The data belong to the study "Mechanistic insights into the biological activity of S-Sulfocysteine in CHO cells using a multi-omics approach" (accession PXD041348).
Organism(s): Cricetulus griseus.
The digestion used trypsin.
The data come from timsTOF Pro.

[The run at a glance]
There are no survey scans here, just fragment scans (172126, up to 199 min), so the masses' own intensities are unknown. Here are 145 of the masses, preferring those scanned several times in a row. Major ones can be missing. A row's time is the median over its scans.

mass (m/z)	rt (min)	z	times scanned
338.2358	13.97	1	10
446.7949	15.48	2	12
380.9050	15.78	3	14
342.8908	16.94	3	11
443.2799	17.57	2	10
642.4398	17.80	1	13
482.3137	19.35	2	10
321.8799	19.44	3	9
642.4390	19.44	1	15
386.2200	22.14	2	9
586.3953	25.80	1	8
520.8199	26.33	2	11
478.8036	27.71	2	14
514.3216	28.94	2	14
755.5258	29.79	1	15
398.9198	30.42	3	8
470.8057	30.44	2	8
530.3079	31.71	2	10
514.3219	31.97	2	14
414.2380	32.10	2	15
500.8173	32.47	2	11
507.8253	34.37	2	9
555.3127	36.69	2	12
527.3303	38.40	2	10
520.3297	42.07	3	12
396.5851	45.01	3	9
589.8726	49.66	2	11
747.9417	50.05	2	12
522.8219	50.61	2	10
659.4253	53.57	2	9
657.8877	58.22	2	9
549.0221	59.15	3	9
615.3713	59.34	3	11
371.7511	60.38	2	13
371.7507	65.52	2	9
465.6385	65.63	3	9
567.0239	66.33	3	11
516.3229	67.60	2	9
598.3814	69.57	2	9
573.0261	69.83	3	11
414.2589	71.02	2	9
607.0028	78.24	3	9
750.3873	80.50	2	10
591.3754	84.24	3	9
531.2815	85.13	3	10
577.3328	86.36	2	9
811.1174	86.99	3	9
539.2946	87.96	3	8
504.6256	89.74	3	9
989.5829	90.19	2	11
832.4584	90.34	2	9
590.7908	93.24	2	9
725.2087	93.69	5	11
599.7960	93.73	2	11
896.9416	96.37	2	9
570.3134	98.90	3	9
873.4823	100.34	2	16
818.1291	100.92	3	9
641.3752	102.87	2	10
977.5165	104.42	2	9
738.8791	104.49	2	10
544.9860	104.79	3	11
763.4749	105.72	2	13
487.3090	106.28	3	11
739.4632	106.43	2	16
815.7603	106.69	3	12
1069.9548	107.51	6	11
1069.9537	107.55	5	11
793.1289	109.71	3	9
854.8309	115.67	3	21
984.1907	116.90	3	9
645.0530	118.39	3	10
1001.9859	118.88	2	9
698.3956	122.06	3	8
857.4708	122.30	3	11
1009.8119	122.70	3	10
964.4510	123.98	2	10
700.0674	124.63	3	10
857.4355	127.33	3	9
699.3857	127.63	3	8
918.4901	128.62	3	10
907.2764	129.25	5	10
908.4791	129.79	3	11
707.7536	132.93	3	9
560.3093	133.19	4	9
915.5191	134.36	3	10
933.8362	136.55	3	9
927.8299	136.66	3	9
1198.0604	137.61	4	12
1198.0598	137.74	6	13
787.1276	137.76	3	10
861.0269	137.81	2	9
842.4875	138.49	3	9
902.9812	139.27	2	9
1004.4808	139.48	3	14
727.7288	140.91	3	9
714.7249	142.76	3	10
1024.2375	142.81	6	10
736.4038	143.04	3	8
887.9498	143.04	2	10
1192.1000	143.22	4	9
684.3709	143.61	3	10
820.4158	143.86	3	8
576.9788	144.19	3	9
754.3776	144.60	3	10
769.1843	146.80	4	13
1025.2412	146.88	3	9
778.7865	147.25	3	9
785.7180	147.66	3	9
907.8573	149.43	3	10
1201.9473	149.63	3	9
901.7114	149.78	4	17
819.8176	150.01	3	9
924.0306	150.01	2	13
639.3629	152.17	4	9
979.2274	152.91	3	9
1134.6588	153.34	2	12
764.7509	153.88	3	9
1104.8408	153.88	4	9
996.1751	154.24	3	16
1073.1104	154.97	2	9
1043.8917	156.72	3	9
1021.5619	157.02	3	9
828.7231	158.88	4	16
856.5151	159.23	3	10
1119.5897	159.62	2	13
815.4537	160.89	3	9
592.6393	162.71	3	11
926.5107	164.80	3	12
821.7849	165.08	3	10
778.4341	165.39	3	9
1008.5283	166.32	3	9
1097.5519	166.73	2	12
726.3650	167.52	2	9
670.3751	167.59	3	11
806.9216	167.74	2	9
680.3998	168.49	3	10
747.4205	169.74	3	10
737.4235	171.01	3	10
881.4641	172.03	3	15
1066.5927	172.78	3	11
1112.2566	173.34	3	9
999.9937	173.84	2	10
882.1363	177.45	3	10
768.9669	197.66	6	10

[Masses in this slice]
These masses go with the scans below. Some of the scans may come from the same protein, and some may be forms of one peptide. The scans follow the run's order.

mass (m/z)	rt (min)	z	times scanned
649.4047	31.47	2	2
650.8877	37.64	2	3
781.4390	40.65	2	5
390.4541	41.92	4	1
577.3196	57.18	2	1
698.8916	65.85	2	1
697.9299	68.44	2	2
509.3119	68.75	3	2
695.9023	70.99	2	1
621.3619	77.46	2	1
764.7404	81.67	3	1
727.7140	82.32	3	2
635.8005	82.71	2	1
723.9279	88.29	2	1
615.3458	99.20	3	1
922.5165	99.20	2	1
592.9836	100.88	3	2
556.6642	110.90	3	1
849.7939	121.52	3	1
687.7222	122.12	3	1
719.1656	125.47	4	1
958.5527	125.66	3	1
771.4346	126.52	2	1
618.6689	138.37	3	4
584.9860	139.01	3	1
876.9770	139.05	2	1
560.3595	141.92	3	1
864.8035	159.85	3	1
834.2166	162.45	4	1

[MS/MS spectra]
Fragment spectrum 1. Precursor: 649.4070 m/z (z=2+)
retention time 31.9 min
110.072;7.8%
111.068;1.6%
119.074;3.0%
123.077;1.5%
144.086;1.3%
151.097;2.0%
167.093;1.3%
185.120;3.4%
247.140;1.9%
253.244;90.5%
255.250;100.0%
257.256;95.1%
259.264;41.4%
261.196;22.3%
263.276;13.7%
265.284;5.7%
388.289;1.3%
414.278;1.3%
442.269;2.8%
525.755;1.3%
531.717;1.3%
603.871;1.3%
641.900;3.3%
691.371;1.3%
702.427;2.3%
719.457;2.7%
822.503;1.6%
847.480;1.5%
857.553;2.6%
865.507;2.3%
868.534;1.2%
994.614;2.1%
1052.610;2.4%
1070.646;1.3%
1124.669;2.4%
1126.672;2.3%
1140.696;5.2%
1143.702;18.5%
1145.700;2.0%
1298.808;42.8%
Best match: no peptide assigned

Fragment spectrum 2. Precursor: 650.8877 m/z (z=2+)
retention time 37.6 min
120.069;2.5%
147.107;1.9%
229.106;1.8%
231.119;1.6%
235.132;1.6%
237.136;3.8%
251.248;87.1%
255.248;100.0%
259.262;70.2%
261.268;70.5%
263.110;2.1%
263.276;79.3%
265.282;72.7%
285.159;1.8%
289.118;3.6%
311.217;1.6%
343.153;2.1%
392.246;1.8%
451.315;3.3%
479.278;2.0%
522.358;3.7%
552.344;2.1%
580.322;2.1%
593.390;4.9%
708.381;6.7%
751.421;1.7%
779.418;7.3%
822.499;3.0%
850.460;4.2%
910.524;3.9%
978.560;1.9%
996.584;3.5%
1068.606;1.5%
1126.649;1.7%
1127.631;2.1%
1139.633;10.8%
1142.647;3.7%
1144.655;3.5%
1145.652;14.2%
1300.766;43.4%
Best match: [+304.2071]-SSASAAAK[+304.2071]
Confidence: 0.70
Fragment annotation: 1300.766 = parent | 779.418 = b6 | 708.381 = b5 | 593.390 = y3 | 850.460 = b7 | 522.358 = y2 | 451.315 = y1 | 822.499 = y6 | 479.278 = b2 | 392.246 = b1 | 751.421 = a6

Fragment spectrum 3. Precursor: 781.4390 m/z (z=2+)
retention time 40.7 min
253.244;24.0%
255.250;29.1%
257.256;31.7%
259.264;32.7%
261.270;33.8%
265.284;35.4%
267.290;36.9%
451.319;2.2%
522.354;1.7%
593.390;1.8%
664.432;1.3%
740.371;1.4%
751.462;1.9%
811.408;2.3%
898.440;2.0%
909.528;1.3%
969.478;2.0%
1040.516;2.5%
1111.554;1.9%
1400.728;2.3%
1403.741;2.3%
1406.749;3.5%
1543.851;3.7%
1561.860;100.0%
Best match: [+304.2071]-SSSSSASAAAK[+304.2071]
Confidence: 0.90
Fragment annotation: 1561.860 = parent | 1040.516 = b9 | 811.408 = b6 | 451.319 = y1 | 969.478 = b8 | 898.440 = b7 | 1111.554 = b10 | 751.462 = y5 | 593.390 = y3 | 522.354 = y2 | 740.371 = b5 | 664.432 = y4 | 909.528 = y7

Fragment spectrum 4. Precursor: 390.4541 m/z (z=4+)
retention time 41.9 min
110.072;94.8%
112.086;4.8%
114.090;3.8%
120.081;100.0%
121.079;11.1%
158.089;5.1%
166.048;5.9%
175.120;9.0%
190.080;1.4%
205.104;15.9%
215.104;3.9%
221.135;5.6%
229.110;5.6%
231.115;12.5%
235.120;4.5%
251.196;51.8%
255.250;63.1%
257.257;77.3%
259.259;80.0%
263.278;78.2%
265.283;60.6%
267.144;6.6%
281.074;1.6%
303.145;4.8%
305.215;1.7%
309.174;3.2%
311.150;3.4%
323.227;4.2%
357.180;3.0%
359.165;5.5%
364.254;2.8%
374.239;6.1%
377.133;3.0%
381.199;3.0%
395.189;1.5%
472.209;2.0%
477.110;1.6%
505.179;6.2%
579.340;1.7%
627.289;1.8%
Best match: no peptide assigned

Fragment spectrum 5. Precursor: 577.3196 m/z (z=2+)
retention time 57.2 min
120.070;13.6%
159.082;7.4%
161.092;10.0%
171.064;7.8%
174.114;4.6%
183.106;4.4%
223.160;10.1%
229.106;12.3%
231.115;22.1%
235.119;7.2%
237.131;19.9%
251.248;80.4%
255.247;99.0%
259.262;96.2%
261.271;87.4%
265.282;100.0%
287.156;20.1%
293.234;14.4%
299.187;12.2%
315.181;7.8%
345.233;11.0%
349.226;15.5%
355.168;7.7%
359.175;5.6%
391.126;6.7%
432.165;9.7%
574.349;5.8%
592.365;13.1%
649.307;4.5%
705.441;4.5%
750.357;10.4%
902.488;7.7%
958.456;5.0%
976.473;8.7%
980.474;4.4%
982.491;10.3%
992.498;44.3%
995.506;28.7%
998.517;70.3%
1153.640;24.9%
Best match: [+304.2071]-VTSLC[+57.0215]NR
Confidence: 0.90
Fragment annotation: 592.365 = b3 | 750.357 = y6 | 432.165 = y3-NH3 | 574.349 = b3-H2O | 705.441 = b4 | 649.307 = y5

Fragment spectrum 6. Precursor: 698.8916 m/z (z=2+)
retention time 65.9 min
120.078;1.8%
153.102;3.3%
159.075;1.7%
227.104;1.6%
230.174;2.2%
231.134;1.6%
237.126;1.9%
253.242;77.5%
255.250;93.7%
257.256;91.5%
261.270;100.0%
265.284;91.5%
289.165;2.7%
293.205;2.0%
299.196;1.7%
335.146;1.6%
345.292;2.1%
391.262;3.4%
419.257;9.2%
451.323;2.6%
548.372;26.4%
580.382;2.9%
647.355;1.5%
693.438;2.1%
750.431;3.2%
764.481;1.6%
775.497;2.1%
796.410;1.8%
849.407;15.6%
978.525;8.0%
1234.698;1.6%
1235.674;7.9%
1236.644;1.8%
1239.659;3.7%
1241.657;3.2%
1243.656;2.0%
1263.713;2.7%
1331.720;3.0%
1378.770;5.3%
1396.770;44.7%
Best match: [+304.2071]-NPMSDPK[+304.2071]
Confidence: 0.90
Fragment annotation: 1396.770 = parent | 548.372 = y2 | 849.407 = b5 | 419.257 = b1 | 978.525 = y6 | 391.262 = a1 | 750.431 = y4 | 451.323 = y1 | 647.355 = b3

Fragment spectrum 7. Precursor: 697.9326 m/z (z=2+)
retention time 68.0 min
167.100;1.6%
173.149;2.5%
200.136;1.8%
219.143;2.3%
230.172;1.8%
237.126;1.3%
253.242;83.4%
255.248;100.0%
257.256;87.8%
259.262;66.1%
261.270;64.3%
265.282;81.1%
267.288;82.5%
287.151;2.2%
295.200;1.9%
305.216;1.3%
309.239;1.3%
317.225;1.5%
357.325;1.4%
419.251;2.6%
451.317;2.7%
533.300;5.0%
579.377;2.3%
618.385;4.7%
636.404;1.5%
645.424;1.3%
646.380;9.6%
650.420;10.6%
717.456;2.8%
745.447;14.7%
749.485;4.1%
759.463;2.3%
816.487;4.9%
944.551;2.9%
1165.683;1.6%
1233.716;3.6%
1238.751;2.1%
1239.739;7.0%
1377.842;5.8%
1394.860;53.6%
Best match: [+304.2071]-NNLVAQK[+304.2071]
Confidence: 0.85
Fragment annotation: 1394.860 = parent | 745.447 = b4 | 650.420 = y3 | 646.380 = b3 | 533.300 = b2 | 816.487 = b5 | 618.385 = a3 | 749.485 = y4 | 944.551 = b6 | 717.456 = a4 | 451.317 = y1 | 419.251 = b1 | 579.377 = y2 | 305.216 = tag ion

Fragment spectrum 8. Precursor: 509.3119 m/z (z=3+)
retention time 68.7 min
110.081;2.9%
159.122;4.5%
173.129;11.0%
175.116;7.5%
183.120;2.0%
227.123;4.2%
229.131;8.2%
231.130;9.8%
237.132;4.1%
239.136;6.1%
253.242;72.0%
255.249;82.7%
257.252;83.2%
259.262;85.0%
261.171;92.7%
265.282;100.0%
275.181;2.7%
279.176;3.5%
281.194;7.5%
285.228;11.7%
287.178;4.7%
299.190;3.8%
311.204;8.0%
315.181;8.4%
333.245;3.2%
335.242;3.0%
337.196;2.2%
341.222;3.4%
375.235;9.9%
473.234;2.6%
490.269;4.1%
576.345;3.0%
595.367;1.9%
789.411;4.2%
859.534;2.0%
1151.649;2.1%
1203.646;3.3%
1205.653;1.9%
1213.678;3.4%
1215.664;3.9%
Best match: [+304.2071]-K[+304.2071]GIEDSLR
Confidence: 0.90
Fragment annotation: 375.235 = y3 | 175.116 = y1 | 789.411 = y7 | 490.269 = y4 | 576.345 = b5++ | 473.234 = y4-NH3

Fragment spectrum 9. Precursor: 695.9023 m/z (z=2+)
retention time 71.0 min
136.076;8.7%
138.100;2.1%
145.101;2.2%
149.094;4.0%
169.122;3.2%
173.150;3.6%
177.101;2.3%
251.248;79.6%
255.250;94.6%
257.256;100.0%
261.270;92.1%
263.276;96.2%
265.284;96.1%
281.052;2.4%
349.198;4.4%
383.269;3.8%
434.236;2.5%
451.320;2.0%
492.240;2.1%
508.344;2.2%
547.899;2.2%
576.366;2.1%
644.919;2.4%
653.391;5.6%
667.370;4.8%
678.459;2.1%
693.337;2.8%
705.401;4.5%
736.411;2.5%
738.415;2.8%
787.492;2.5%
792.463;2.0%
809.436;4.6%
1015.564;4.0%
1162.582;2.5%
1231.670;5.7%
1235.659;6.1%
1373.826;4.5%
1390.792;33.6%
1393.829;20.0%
Best match: [+304.2071]-AYQAAMK[+304.2071]
Confidence: 0.65
Fragment annotation: 1390.792 = parent | 136.076 = immonium Y | 653.391 = y3 | 667.370 = b3 | 809.436 = b5 | 1015.564 = y6 | 738.415 = b4 | 451.320 = y1

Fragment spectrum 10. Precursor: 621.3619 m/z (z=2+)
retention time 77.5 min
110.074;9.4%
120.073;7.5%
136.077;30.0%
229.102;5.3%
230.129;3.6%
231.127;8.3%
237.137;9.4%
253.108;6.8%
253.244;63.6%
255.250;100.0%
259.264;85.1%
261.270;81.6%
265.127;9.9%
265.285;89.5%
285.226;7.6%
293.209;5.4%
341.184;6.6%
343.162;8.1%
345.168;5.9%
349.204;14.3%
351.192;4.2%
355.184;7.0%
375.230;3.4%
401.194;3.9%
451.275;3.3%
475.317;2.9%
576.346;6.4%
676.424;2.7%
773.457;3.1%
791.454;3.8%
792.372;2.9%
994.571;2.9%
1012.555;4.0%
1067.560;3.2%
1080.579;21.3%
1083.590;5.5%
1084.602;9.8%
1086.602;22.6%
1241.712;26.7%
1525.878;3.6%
Best match: [+304.2071]-GLTQSYLR
Confidence: 0.90
Fragment annotation: 136.077 = immonium Y | 1241.712 = parent | 791.454 = b5 | 451.275 = y3 | 773.457 = b5-H2O | 475.317 = b2

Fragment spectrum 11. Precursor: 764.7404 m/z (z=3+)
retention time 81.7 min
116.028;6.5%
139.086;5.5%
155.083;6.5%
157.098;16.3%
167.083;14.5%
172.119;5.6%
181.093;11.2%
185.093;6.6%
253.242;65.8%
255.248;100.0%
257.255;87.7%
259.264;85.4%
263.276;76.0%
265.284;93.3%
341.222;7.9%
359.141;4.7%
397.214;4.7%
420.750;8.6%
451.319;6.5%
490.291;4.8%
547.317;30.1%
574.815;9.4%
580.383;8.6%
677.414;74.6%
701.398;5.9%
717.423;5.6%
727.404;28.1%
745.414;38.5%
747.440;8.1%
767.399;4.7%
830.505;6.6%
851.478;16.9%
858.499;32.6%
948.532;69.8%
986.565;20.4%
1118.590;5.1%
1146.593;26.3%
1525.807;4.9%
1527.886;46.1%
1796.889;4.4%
Best match: [+304.2071]-AGGGPTLQC[+57.0215]PTPSSPEK[+304.2071]
Confidence: 0.99
Fragment annotation: 677.414 = y3 | 948.532 = y6 | 745.414 = b6 | 858.499 = b7 | 547.317 = b4 | 727.404 = b6-H2O | 1146.593 = b9 | 986.565 = b8 | 851.478 = y5 | 830.505 = a7 | 451.319 = y1 | 717.423 = a6 | 1118.590 = a9 | 490.291 = b3

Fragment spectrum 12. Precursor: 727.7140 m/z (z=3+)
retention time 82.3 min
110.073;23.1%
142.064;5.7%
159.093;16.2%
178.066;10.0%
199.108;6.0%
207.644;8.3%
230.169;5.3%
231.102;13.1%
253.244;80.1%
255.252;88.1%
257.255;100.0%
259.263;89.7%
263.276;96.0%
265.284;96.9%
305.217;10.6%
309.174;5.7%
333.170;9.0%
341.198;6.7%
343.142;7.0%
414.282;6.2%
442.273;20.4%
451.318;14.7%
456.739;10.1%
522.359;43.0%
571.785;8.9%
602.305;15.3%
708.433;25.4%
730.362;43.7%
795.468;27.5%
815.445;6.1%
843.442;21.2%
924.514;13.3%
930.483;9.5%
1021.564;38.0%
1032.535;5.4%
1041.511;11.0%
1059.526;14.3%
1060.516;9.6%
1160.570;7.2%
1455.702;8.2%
Best match: [+304.2071]-HC[+57.0215]QLSETPESWAK[+304.2071]
Confidence: 0.99
Fragment annotation: 730.362 = b3 | 522.359 = y2 | 1021.564 = y6 | 795.468 = y4 | 708.433 = y3 | 110.073 = immonium H | 843.442 = b4 | 442.273 = b1 | 159.093 = immonium W | 602.305 = b2 | 451.318 = y1 | 1059.526 = b6 | 924.514 = y5 | 1041.511 = b6-H2O | 305.217 = tag ion | 456.739 = b5-H2O++ | 930.483 = b5 | 571.785 = b7-H2O++ | 1455.702 = b10-H2O | 1160.570 = b7 | 414.282 = a1

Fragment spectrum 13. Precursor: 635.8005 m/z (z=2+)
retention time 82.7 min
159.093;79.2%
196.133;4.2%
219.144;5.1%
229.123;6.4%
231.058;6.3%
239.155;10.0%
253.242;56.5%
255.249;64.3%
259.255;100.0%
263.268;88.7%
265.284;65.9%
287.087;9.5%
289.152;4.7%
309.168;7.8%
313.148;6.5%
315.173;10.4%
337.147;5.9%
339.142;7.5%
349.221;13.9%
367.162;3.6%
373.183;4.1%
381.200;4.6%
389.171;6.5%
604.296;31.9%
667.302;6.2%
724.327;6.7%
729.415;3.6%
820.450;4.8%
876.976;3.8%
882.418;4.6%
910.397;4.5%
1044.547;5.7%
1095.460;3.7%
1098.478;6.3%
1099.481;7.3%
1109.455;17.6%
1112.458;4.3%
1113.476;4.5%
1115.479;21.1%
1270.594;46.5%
Best match: [+304.2071]-C[+57.0215]SDGWWR
Confidence: 0.90
Fragment annotation: 159.093 = immonium W | 1270.594 = parent | 604.296 = y4 | 724.327 = b4 | 667.302 = b3 | 910.397 = b5

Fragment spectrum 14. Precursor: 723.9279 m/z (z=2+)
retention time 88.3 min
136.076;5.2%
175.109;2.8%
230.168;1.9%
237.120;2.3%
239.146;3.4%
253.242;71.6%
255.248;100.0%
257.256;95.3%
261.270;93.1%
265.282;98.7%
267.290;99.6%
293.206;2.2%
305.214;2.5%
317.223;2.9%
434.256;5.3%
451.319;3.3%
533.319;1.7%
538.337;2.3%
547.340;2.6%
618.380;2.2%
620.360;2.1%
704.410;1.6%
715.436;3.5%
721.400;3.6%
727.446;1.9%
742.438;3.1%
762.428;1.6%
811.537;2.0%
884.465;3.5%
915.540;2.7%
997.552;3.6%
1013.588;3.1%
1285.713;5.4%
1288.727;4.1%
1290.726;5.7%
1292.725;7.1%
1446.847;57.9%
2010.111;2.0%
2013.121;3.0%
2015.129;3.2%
Best match: [+304.2071]-EIASGFSK[+304.2071]
Confidence: 0.90
Fragment annotation: 1446.847 = parent | 434.256 = b1 | 451.319 = y1 | 1013.588 = y7 | 742.438 = y4 | 547.340 = b2 | 305.214 = tag ion | 618.380 = b3 | 762.428 = b5
Apparently also in the isolation window: [+304.2071]-EVSTYIK[+304.2071] [z=2] - 620.360 = b3 | 721.400 = b4 | 884.465 = b5 | 915.540 = y5 | 997.552 = b6

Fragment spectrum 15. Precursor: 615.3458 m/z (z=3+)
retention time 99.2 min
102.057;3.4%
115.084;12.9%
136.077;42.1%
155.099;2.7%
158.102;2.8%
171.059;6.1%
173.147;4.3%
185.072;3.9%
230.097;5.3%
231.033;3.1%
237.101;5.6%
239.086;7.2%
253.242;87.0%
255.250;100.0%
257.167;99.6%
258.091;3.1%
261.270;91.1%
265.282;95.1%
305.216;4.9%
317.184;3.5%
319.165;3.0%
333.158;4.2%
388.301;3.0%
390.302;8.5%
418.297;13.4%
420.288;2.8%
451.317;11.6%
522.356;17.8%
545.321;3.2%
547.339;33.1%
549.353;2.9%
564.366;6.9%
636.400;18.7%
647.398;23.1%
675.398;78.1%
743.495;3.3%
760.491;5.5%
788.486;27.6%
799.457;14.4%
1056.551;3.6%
Best match: [+304.2071]-IEQIPC[+57.0215]YNAK[+304.2071]
Confidence: 0.99
Fragment annotation: 675.398 = b3 | 136.077 = immonium Y | 547.339 = b2 | 788.486 = b4 | 647.398 = a3 | 636.400 = y3 | 522.356 = y2 | 799.457 = y4 | 418.297 = b1 | 451.317 = y1 | 390.302 = a1 | 760.491 = a4 | 305.216 = tag ion | 1056.551 = y6

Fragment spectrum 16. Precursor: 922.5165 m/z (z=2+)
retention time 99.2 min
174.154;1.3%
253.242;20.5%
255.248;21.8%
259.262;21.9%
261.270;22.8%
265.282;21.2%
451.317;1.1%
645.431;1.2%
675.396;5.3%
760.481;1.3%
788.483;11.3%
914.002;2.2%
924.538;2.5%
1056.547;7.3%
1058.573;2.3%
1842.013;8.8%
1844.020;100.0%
Same neutral mass as scan 15, at another charge and at about the same time. Recurring here: scan 15's b3, b4, y1 and y6.
Best match: [+304.2071]-IEQIPC[+57.0215]YNAK[+304.2071]
Confidence: 0.90
Fragment annotation: 1844.020 = parent | 788.483 = b4 | 1056.547 = y6 | 675.396 = b3 | 914.002 = parent-NH3++ | 451.317 = y1

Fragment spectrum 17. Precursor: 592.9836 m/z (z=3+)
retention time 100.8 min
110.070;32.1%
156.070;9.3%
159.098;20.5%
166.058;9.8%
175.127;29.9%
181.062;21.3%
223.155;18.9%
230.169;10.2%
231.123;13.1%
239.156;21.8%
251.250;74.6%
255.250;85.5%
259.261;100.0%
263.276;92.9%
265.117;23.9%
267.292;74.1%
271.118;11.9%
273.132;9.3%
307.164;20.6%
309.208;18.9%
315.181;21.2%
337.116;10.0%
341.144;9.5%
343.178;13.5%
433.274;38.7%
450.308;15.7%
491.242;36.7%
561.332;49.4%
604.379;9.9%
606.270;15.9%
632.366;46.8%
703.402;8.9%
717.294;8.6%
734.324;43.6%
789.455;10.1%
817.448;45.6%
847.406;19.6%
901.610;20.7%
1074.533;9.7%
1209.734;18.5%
Best match: [+304.2071]-QQAANLLQDMGQR
Confidence: 0.50
Alternatives: [+304.2071]-QQAANLIQDMGQR (0.50)
Fragment annotation, assuming the first: 561.332 = b2 | 632.366 = b3 | 817.448 = b5 | 734.324 = y6 | 433.274 = b1 | 491.242 = y4 | 847.406 = y7 | 606.270 = y5 | 343.178 = y3-NH3 | 789.455 = a5 | 604.379 = a3 | 1074.533 = y9 | 703.402 = b4 | 717.294 = y6-NH3

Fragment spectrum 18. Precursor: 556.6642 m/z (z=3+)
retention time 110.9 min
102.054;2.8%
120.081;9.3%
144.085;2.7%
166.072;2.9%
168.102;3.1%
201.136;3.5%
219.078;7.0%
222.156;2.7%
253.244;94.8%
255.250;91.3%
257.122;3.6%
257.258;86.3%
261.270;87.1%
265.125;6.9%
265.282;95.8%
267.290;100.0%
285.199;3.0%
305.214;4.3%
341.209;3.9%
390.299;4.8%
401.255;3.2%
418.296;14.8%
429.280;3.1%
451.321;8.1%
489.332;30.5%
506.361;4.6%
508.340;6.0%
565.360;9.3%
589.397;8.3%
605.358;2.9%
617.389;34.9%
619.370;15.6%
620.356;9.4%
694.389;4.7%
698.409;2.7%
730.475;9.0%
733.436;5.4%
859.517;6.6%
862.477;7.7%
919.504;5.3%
Best match: [+304.2071]-SLDLEGLQGK[+304.2071]
Confidence: 0.85
Fragment annotation: 619.370 = y3-NH3 | 620.356 = b3 | 451.321 = y1 | 862.477 = b5 | 508.340 = y2 | 733.436 = b4 | 919.504 = b6 | 305.214 = tag ion | 102.054 = immonium E

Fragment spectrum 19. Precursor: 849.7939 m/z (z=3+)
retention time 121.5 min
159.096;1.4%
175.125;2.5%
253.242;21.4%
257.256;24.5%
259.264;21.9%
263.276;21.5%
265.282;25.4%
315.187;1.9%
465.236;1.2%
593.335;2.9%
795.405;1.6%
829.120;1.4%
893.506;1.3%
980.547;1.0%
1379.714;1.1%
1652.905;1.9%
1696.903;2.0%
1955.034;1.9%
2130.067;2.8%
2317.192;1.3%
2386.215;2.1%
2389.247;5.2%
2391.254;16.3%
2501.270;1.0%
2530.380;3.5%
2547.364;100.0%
Best match: [+304.2071]-ITNEK[+304.2071]GEC[+57.0215]IVSDFTIGR
Confidence: 0.60
Fragment annotation: 2547.364 = parent | 593.335 = y5 | 2130.067 = y16 | 1955.034 = b12 | 795.405 = y7

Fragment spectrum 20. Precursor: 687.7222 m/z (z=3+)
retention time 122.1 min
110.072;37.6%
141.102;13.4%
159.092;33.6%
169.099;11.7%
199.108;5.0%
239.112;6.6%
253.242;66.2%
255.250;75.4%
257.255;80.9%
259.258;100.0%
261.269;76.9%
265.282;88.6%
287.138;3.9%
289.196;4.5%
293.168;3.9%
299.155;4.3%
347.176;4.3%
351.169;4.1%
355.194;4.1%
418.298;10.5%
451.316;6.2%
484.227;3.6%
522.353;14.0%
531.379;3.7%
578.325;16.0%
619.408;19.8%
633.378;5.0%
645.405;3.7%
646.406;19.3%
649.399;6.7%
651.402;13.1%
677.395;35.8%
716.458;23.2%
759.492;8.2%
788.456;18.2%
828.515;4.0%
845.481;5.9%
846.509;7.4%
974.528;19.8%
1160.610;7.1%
Best match: [+304.2071]-LC[+57.0215]VPAEWIHEAK[+304.2071]
Confidence: 0.99
Fragment annotation: 110.072 = immonium H | 677.395 = b3 | 159.092 = immonium W | 974.528 = b6 | 788.456 = y4 | 578.325 = b2 | 522.353 = y2 | 651.402 = y3 | 418.298 = b1 | 1160.610 = b7 | 649.399 = a3 | 451.316 = y1 | 845.481 = b5 | 633.378 = y3-H2O

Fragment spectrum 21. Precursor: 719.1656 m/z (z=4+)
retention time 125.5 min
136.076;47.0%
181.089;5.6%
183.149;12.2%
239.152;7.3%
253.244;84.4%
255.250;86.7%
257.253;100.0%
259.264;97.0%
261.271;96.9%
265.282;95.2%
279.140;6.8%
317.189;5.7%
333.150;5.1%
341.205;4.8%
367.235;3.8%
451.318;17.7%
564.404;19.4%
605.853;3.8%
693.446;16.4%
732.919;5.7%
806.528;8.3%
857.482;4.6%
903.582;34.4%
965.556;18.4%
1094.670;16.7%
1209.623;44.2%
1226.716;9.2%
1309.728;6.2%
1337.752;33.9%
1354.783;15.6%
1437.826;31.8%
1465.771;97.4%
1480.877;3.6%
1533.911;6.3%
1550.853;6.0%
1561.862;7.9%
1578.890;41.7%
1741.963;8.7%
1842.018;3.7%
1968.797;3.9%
Best match: [+304.2071]-K[+304.2071]LDEDQQLYQTPLELK[+304.2071]
Confidence: 0.99
Fragment annotation: 136.076 = immonium Y | 1578.890 = b8 | 903.582 = y5 | 1337.752 = b6 | 564.404 = y2 | 451.318 = y1 | 1094.670 = b4 | 693.446 = y3 | 1741.963 = b9 | 806.528 = y4 | 1561.862 = b8-NH3

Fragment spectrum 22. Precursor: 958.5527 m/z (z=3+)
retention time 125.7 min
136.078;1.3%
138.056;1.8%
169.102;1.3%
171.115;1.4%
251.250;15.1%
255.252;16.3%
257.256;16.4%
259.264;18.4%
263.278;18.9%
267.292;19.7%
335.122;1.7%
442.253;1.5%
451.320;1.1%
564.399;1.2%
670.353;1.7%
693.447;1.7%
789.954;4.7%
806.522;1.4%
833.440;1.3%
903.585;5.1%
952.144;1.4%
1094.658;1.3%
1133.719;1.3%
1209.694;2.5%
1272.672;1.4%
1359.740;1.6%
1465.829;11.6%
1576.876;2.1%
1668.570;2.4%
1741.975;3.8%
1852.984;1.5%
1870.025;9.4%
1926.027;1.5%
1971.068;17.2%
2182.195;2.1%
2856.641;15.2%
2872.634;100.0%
The same neutral mass as scan 21, at another charge and at about the same time. Shared peaks include that scan's b4, b9, y1, y2, y3, y4 and y5.
Best match: [+304.2071]-K[+304.2071]LDEDQQLYQTPLELK[+304.2071]
Confidence: 0.99
Fragment annotation: 1971.068 = b11 | 1465.829 = b7 | 1870.025 = b10 | 903.585 = y5 | 789.954 = b8++ | 1741.975 = b9 | 1209.694 = b5 | 693.447 = y3 | 1852.984 = b10-NH3 | 806.522 = y4 | 1094.658 = b4 | 136.078 = immonium Y | 564.399 = y2 | 451.320 = y1

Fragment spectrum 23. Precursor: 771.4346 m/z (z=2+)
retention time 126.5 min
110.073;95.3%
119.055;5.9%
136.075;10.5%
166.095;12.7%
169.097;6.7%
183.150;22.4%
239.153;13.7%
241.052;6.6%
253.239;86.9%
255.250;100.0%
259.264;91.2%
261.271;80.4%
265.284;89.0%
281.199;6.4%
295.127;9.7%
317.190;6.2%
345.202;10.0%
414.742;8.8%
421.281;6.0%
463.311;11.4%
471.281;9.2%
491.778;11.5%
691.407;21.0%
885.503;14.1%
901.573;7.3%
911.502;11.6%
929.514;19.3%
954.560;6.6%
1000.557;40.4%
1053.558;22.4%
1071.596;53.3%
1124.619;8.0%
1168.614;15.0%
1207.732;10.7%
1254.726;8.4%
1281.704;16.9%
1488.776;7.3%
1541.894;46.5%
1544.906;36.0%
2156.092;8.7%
Best match: [+304.2071]-WLSHTAAPLIE
Confidence: 0.99
Fragment annotation: 110.073 = immonium H | 1071.596 = b7 | 1000.557 = b6 | 691.407 = b3 | 929.514 = b5 | 1281.704 = b9 | 911.502 = b5-H2O | 491.778 = b6-H2O++ | 471.281 = y4

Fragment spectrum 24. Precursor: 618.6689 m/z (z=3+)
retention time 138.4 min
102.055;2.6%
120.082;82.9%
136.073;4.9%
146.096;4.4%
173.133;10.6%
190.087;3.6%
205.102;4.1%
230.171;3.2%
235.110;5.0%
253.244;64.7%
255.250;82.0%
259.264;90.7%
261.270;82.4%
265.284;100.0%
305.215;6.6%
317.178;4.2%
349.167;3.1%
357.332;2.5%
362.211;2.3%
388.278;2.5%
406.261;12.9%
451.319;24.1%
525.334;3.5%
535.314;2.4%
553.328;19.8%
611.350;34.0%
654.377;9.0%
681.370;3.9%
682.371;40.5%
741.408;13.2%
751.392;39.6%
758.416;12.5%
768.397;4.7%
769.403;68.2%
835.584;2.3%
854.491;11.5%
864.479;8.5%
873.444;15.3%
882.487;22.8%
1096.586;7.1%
Best match: [+304.2071]-TFESLVDFC[+57.0215]K[+304.2071]
Confidence: 0.99
Fragment annotation: 120.082 = immonium F | 769.403 = b4 | 682.371 = b3 | 751.392 = b4-H2O | 611.350 = y2 | 451.319 = y1 | 882.487 = b5 | 553.328 = b2 | 873.444 = y4 | 741.408 = a4 | 406.261 = b1 | 758.416 = y3 | 854.491 = a5 | 654.377 = a3 | 864.479 = b5-H2O | 1096.586 = b7 | 305.215 = tag ion | 525.334 = a2 | 102.055 = immonium E | 535.314 = b2-H2O

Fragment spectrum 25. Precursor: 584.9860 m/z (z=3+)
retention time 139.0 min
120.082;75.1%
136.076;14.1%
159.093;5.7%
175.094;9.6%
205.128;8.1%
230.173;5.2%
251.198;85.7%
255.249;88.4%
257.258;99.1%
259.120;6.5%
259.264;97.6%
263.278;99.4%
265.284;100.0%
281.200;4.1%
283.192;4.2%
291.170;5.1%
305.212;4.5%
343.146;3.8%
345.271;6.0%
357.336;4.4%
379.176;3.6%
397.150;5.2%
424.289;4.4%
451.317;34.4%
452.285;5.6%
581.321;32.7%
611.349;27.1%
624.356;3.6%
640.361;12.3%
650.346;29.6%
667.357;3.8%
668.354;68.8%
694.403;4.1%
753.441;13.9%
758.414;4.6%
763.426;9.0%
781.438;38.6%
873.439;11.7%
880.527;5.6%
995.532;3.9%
Against scan 24, the neutral mass is about 101.05 Da lighter. Shared peaks include that scan's y1, y2, y3 and y4. Moved by the same mass: scan 24's b2 to 452.285 (b1 here), b3 to 581.321 (b2 here), b4 to 668.354 (b3 here), b5 to 781.438 (b4 here), b7 to 995.532 (b6 here).
Best match: [+304.2071]-FESLVDFC[+57.0215]K[+304.2071]
Confidence: 0.99
Fragment annotation: 120.082 = immonium F | 668.354 = b3 | 781.438 = b4 | 451.317 = y1 | 581.321 = b2 | 650.346 = b3-H2O | 611.349 = y2 | 753.441 = a4 | 640.361 = a3 | 873.439 = y4 | 763.426 = b4-H2O | 452.285 = b1 | 758.414 = y3 | 305.212 = tag ion | 424.289 = a1 | 995.532 = b6

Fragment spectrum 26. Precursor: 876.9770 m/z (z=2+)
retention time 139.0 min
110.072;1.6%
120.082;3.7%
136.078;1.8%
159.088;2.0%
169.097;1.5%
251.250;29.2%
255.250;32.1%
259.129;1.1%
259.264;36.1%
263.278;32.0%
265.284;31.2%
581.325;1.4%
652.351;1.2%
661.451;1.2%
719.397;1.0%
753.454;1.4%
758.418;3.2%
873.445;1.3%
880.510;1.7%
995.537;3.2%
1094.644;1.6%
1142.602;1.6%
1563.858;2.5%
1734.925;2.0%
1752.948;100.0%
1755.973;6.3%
Same neutral mass as scan 25, at another charge and at about the same time. Shared peaks include that scan's b2, b6, y3 and y4.
Best match: [+304.2071]-FESLVDFC[+57.0215]K[+304.2071]
Confidence: 0.80
Fragment annotation: 1752.948 = parent | 120.082 = immonium F | 758.418 = y3 | 995.537 = b6 | 880.510 = b5 | 1142.602 = b7 | 581.325 = b2 | 873.445 = y4

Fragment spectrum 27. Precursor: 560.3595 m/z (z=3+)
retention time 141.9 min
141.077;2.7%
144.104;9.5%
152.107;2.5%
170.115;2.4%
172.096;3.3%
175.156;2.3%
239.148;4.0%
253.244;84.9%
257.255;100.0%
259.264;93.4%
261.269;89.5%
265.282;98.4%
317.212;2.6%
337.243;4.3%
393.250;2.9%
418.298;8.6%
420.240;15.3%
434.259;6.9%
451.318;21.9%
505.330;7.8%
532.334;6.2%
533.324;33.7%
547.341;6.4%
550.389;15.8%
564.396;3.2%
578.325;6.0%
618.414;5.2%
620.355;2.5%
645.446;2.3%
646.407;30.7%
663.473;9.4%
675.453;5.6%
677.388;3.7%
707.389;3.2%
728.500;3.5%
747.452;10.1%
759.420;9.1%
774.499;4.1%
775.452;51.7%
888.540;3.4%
Best match: [+304.2071]-DLLEIQIVK[+304.2071]
Confidence: 0.99
Fragment annotation: 775.452 = b4 | 533.324 = b2 | 646.407 = b3 | 451.318 = y1 | 550.389 = y2 | 420.240 = b1 | 747.452 = a4 | 663.473 = y3 | 505.330 = a2 | 618.414 = a3 | 774.499 = y4-NH3 | 888.540 = b5

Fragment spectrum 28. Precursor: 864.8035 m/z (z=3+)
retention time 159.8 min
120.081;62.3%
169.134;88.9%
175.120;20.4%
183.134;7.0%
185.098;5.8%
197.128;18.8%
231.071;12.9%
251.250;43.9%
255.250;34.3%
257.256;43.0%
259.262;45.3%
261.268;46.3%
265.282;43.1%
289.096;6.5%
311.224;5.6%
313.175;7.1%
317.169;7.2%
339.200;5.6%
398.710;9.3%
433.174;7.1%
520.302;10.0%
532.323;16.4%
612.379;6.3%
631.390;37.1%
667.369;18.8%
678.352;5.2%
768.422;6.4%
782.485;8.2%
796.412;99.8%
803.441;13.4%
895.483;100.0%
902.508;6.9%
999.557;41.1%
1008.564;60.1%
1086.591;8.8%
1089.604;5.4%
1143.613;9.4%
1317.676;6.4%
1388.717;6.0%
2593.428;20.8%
Best match: [+304.2071]-NTFEVIPVASSGSPVGDVPFIR
Confidence: 0.99
Fragment annotation: 895.483 = b5 | 796.412 = b4 | 169.134 = PV-CO internal | 120.081 = immonium F | 1008.564 = b6 | 999.557 = y9 | 631.390 = y5 | 175.120 = y1 | 667.369 = b3 | 197.128 = PV internal | 532.323 = y4 | 803.441 = y7 | 520.302 = b2 | 1143.613 = y11 | 1086.591 = y10 | 902.508 = y8 | 1317.676 = y13 | 768.422 = a4 | 1388.717 = y14

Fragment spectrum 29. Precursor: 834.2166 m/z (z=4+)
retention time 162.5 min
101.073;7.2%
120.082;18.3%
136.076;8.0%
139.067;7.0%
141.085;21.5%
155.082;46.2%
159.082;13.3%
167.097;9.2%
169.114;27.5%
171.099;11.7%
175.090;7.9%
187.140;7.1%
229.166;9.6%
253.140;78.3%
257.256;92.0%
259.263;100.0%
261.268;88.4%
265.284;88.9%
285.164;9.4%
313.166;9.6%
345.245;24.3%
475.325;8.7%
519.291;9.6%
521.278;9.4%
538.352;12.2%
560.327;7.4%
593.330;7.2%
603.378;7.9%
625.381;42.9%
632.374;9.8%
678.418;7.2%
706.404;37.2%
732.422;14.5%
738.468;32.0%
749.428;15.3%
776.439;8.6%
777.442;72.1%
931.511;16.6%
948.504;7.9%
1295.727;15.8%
Best match: [+304.2071]-ATTQAPGPPGLLDGTAGSSLTVDALLSSK[+304.2071]
Confidence: 0.90
Fragment annotation: 777.442 = b5 | 625.381 = y3 | 706.404 = b4 | 738.468 = y4 | 931.511 = b7 | 1295.727 = b11 | 538.352 = y2 | 519.291 = PGPPGL internal | 593.330 = PPGLLD internal

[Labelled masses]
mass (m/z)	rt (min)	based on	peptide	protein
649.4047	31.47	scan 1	unassigned	-
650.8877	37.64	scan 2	[+304.2071]-SSASAAAK[+304.2071] (uncertain)	Hadh, if the peptide is right
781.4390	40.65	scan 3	[+304.2071]-SSSSSASAAAK[+304.2071]	Hadh
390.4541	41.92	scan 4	unassigned	-
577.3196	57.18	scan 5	[+304.2071]-VTSLC[+57.0215]NR	Neuronal acetylcholine receptor subunit alpha-10 (A0A061IG84)
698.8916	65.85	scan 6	[+304.2071]-NPMSDPK[+304.2071]	Neuronal acetylcholine receptor subunit alpha-10 (A0A061IG84)
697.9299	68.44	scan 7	[+304.2071]-NNLVAQK[+304.2071]	Hadh
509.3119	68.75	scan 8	[+304.2071]-K[+304.2071]GIEDSLR	Hadh
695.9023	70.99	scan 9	[+304.2071]-AYQAAMK[+304.2071] (uncertain)	Ccnt1, if the peptide is right
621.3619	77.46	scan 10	[+304.2071]-GLTQSYLR	Neuronal acetylcholine receptor subunit alpha-10 (A0A061IG84)
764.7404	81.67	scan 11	[+304.2071]-AGGGPTLQC[+57.0215]PTPSSPEK[+304.2071]	Mboat7
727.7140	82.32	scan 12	[+304.2071]-HC[+57.0215]QLSETPESWAK[+304.2071]	Neuronal acetylcholine receptor subunit alpha-10 (A0A061IG84)
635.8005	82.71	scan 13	[+304.2071]-C[+57.0215]SDGWWR	Nck2
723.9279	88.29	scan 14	[+304.2071]-EIASGFSK[+304.2071]	Mboat7
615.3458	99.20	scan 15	[+304.2071]-IEQIPC[+57.0215]YNAK[+304.2071]	Neuronal acetylcholine receptor subunit alpha-10 (A0A061IG84)
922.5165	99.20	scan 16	[+304.2071]-IEQIPC[+57.0215]YNAK[+304.2071]	Neuronal acetylcholine receptor subunit alpha-10 (A0A061IG84)
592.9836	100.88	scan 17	[+304.2071]-QQAANLLQDMGQR (I or L uncertain)	Ccnt1
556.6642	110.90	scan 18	[+304.2071]-SLDLEGLQGK[+304.2071]	Brat1
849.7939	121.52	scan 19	[+304.2071]-ITNEK[+304.2071]GEC[+57.0215]IVSDFTIGR (uncertain)	Neuronal acetylcholine receptor subunit alpha-10 (A0A061IG84), if the peptide is right
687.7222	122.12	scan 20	[+304.2071]-LC[+57.0215]VPAEWIHEAK[+304.2071]	Neuronal acetylcholine receptor subunit alpha-10 (A0A061IG84)
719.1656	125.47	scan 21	[+304.2071]-K[+304.2071]LDEDQQLYQTPLELK[+304.2071]	Neuronal acetylcholine receptor subunit alpha-10 (A0A061IG84)
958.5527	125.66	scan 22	[+304.2071]-K[+304.2071]LDEDQQLYQTPLELK[+304.2071]	Neuronal acetylcholine receptor subunit alpha-10 (A0A061IG84)
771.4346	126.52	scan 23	[+304.2071]-WLSHTAAPLIE	Neuronal acetylcholine receptor subunit alpha-10 (A0A061IG84)
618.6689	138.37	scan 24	[+304.2071]-TFESLVDFC[+57.0215]K[+304.2071]	Hadh
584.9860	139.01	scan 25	[+304.2071]-FESLVDFC[+57.0215]K[+304.2071]	Hadh
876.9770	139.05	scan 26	[+304.2071]-FESLVDFC[+57.0215]K[+304.2071] (uncertain)	Hadh, if the peptide is right
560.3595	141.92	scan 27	[+304.2071]-DLLEIQIVK[+304.2071]	Neuronal acetylcholine receptor subunit alpha-10 (A0A061IG84)
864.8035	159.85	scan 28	[+304.2071]-NTFEVIPVASSGSPVGDVPFIR	Dip2b
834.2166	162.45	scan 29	[+304.2071]-ATTQAPGPPGLLDGTAGSSLTVDALLSSK[+304.2071]	Brat1

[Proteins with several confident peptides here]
- Scans 3, 7, 8, 24 and 25: 5 peptides of Hydroxyacyl-coenzyme A dehydrogenase, mitochondrial (Hadh, A0A9J7F9H9). These scans cover residues 13-23, 68-75, 193-202 and 294-300 of its 314 residues. Scans 2 and 26 may belong here too.
- Scans 5, 6, 10, 12, 15, 16, 20, 21, 22, 23 and 27: 9 peptides of Neuronal acetylcholine receptor subunit alpha-10 (H671_3g8573, A0A061IG84). These scans cover residues 521-527, 1151-1166, 1203-1211, 1253-1263, 1533-1545, 1553-1564, 1667-1683 and 1747-1754 of its 2236 residues. Scan 19 may belong here too.
- Scans 11 and 14: 2 peptides of Leukocyte receptor cluster member 4 (Mboat7, A0A9J7GHD4). These scans cover residues 129-136 and 272-288 of its 474 residues.
- Scans 18 and 29: 2 peptides of Integrator complex assembly factor BRAT1 (Brat1, A0A8C2MC77). These scans cover residues 354-382 and 803-812 of its 846 residues.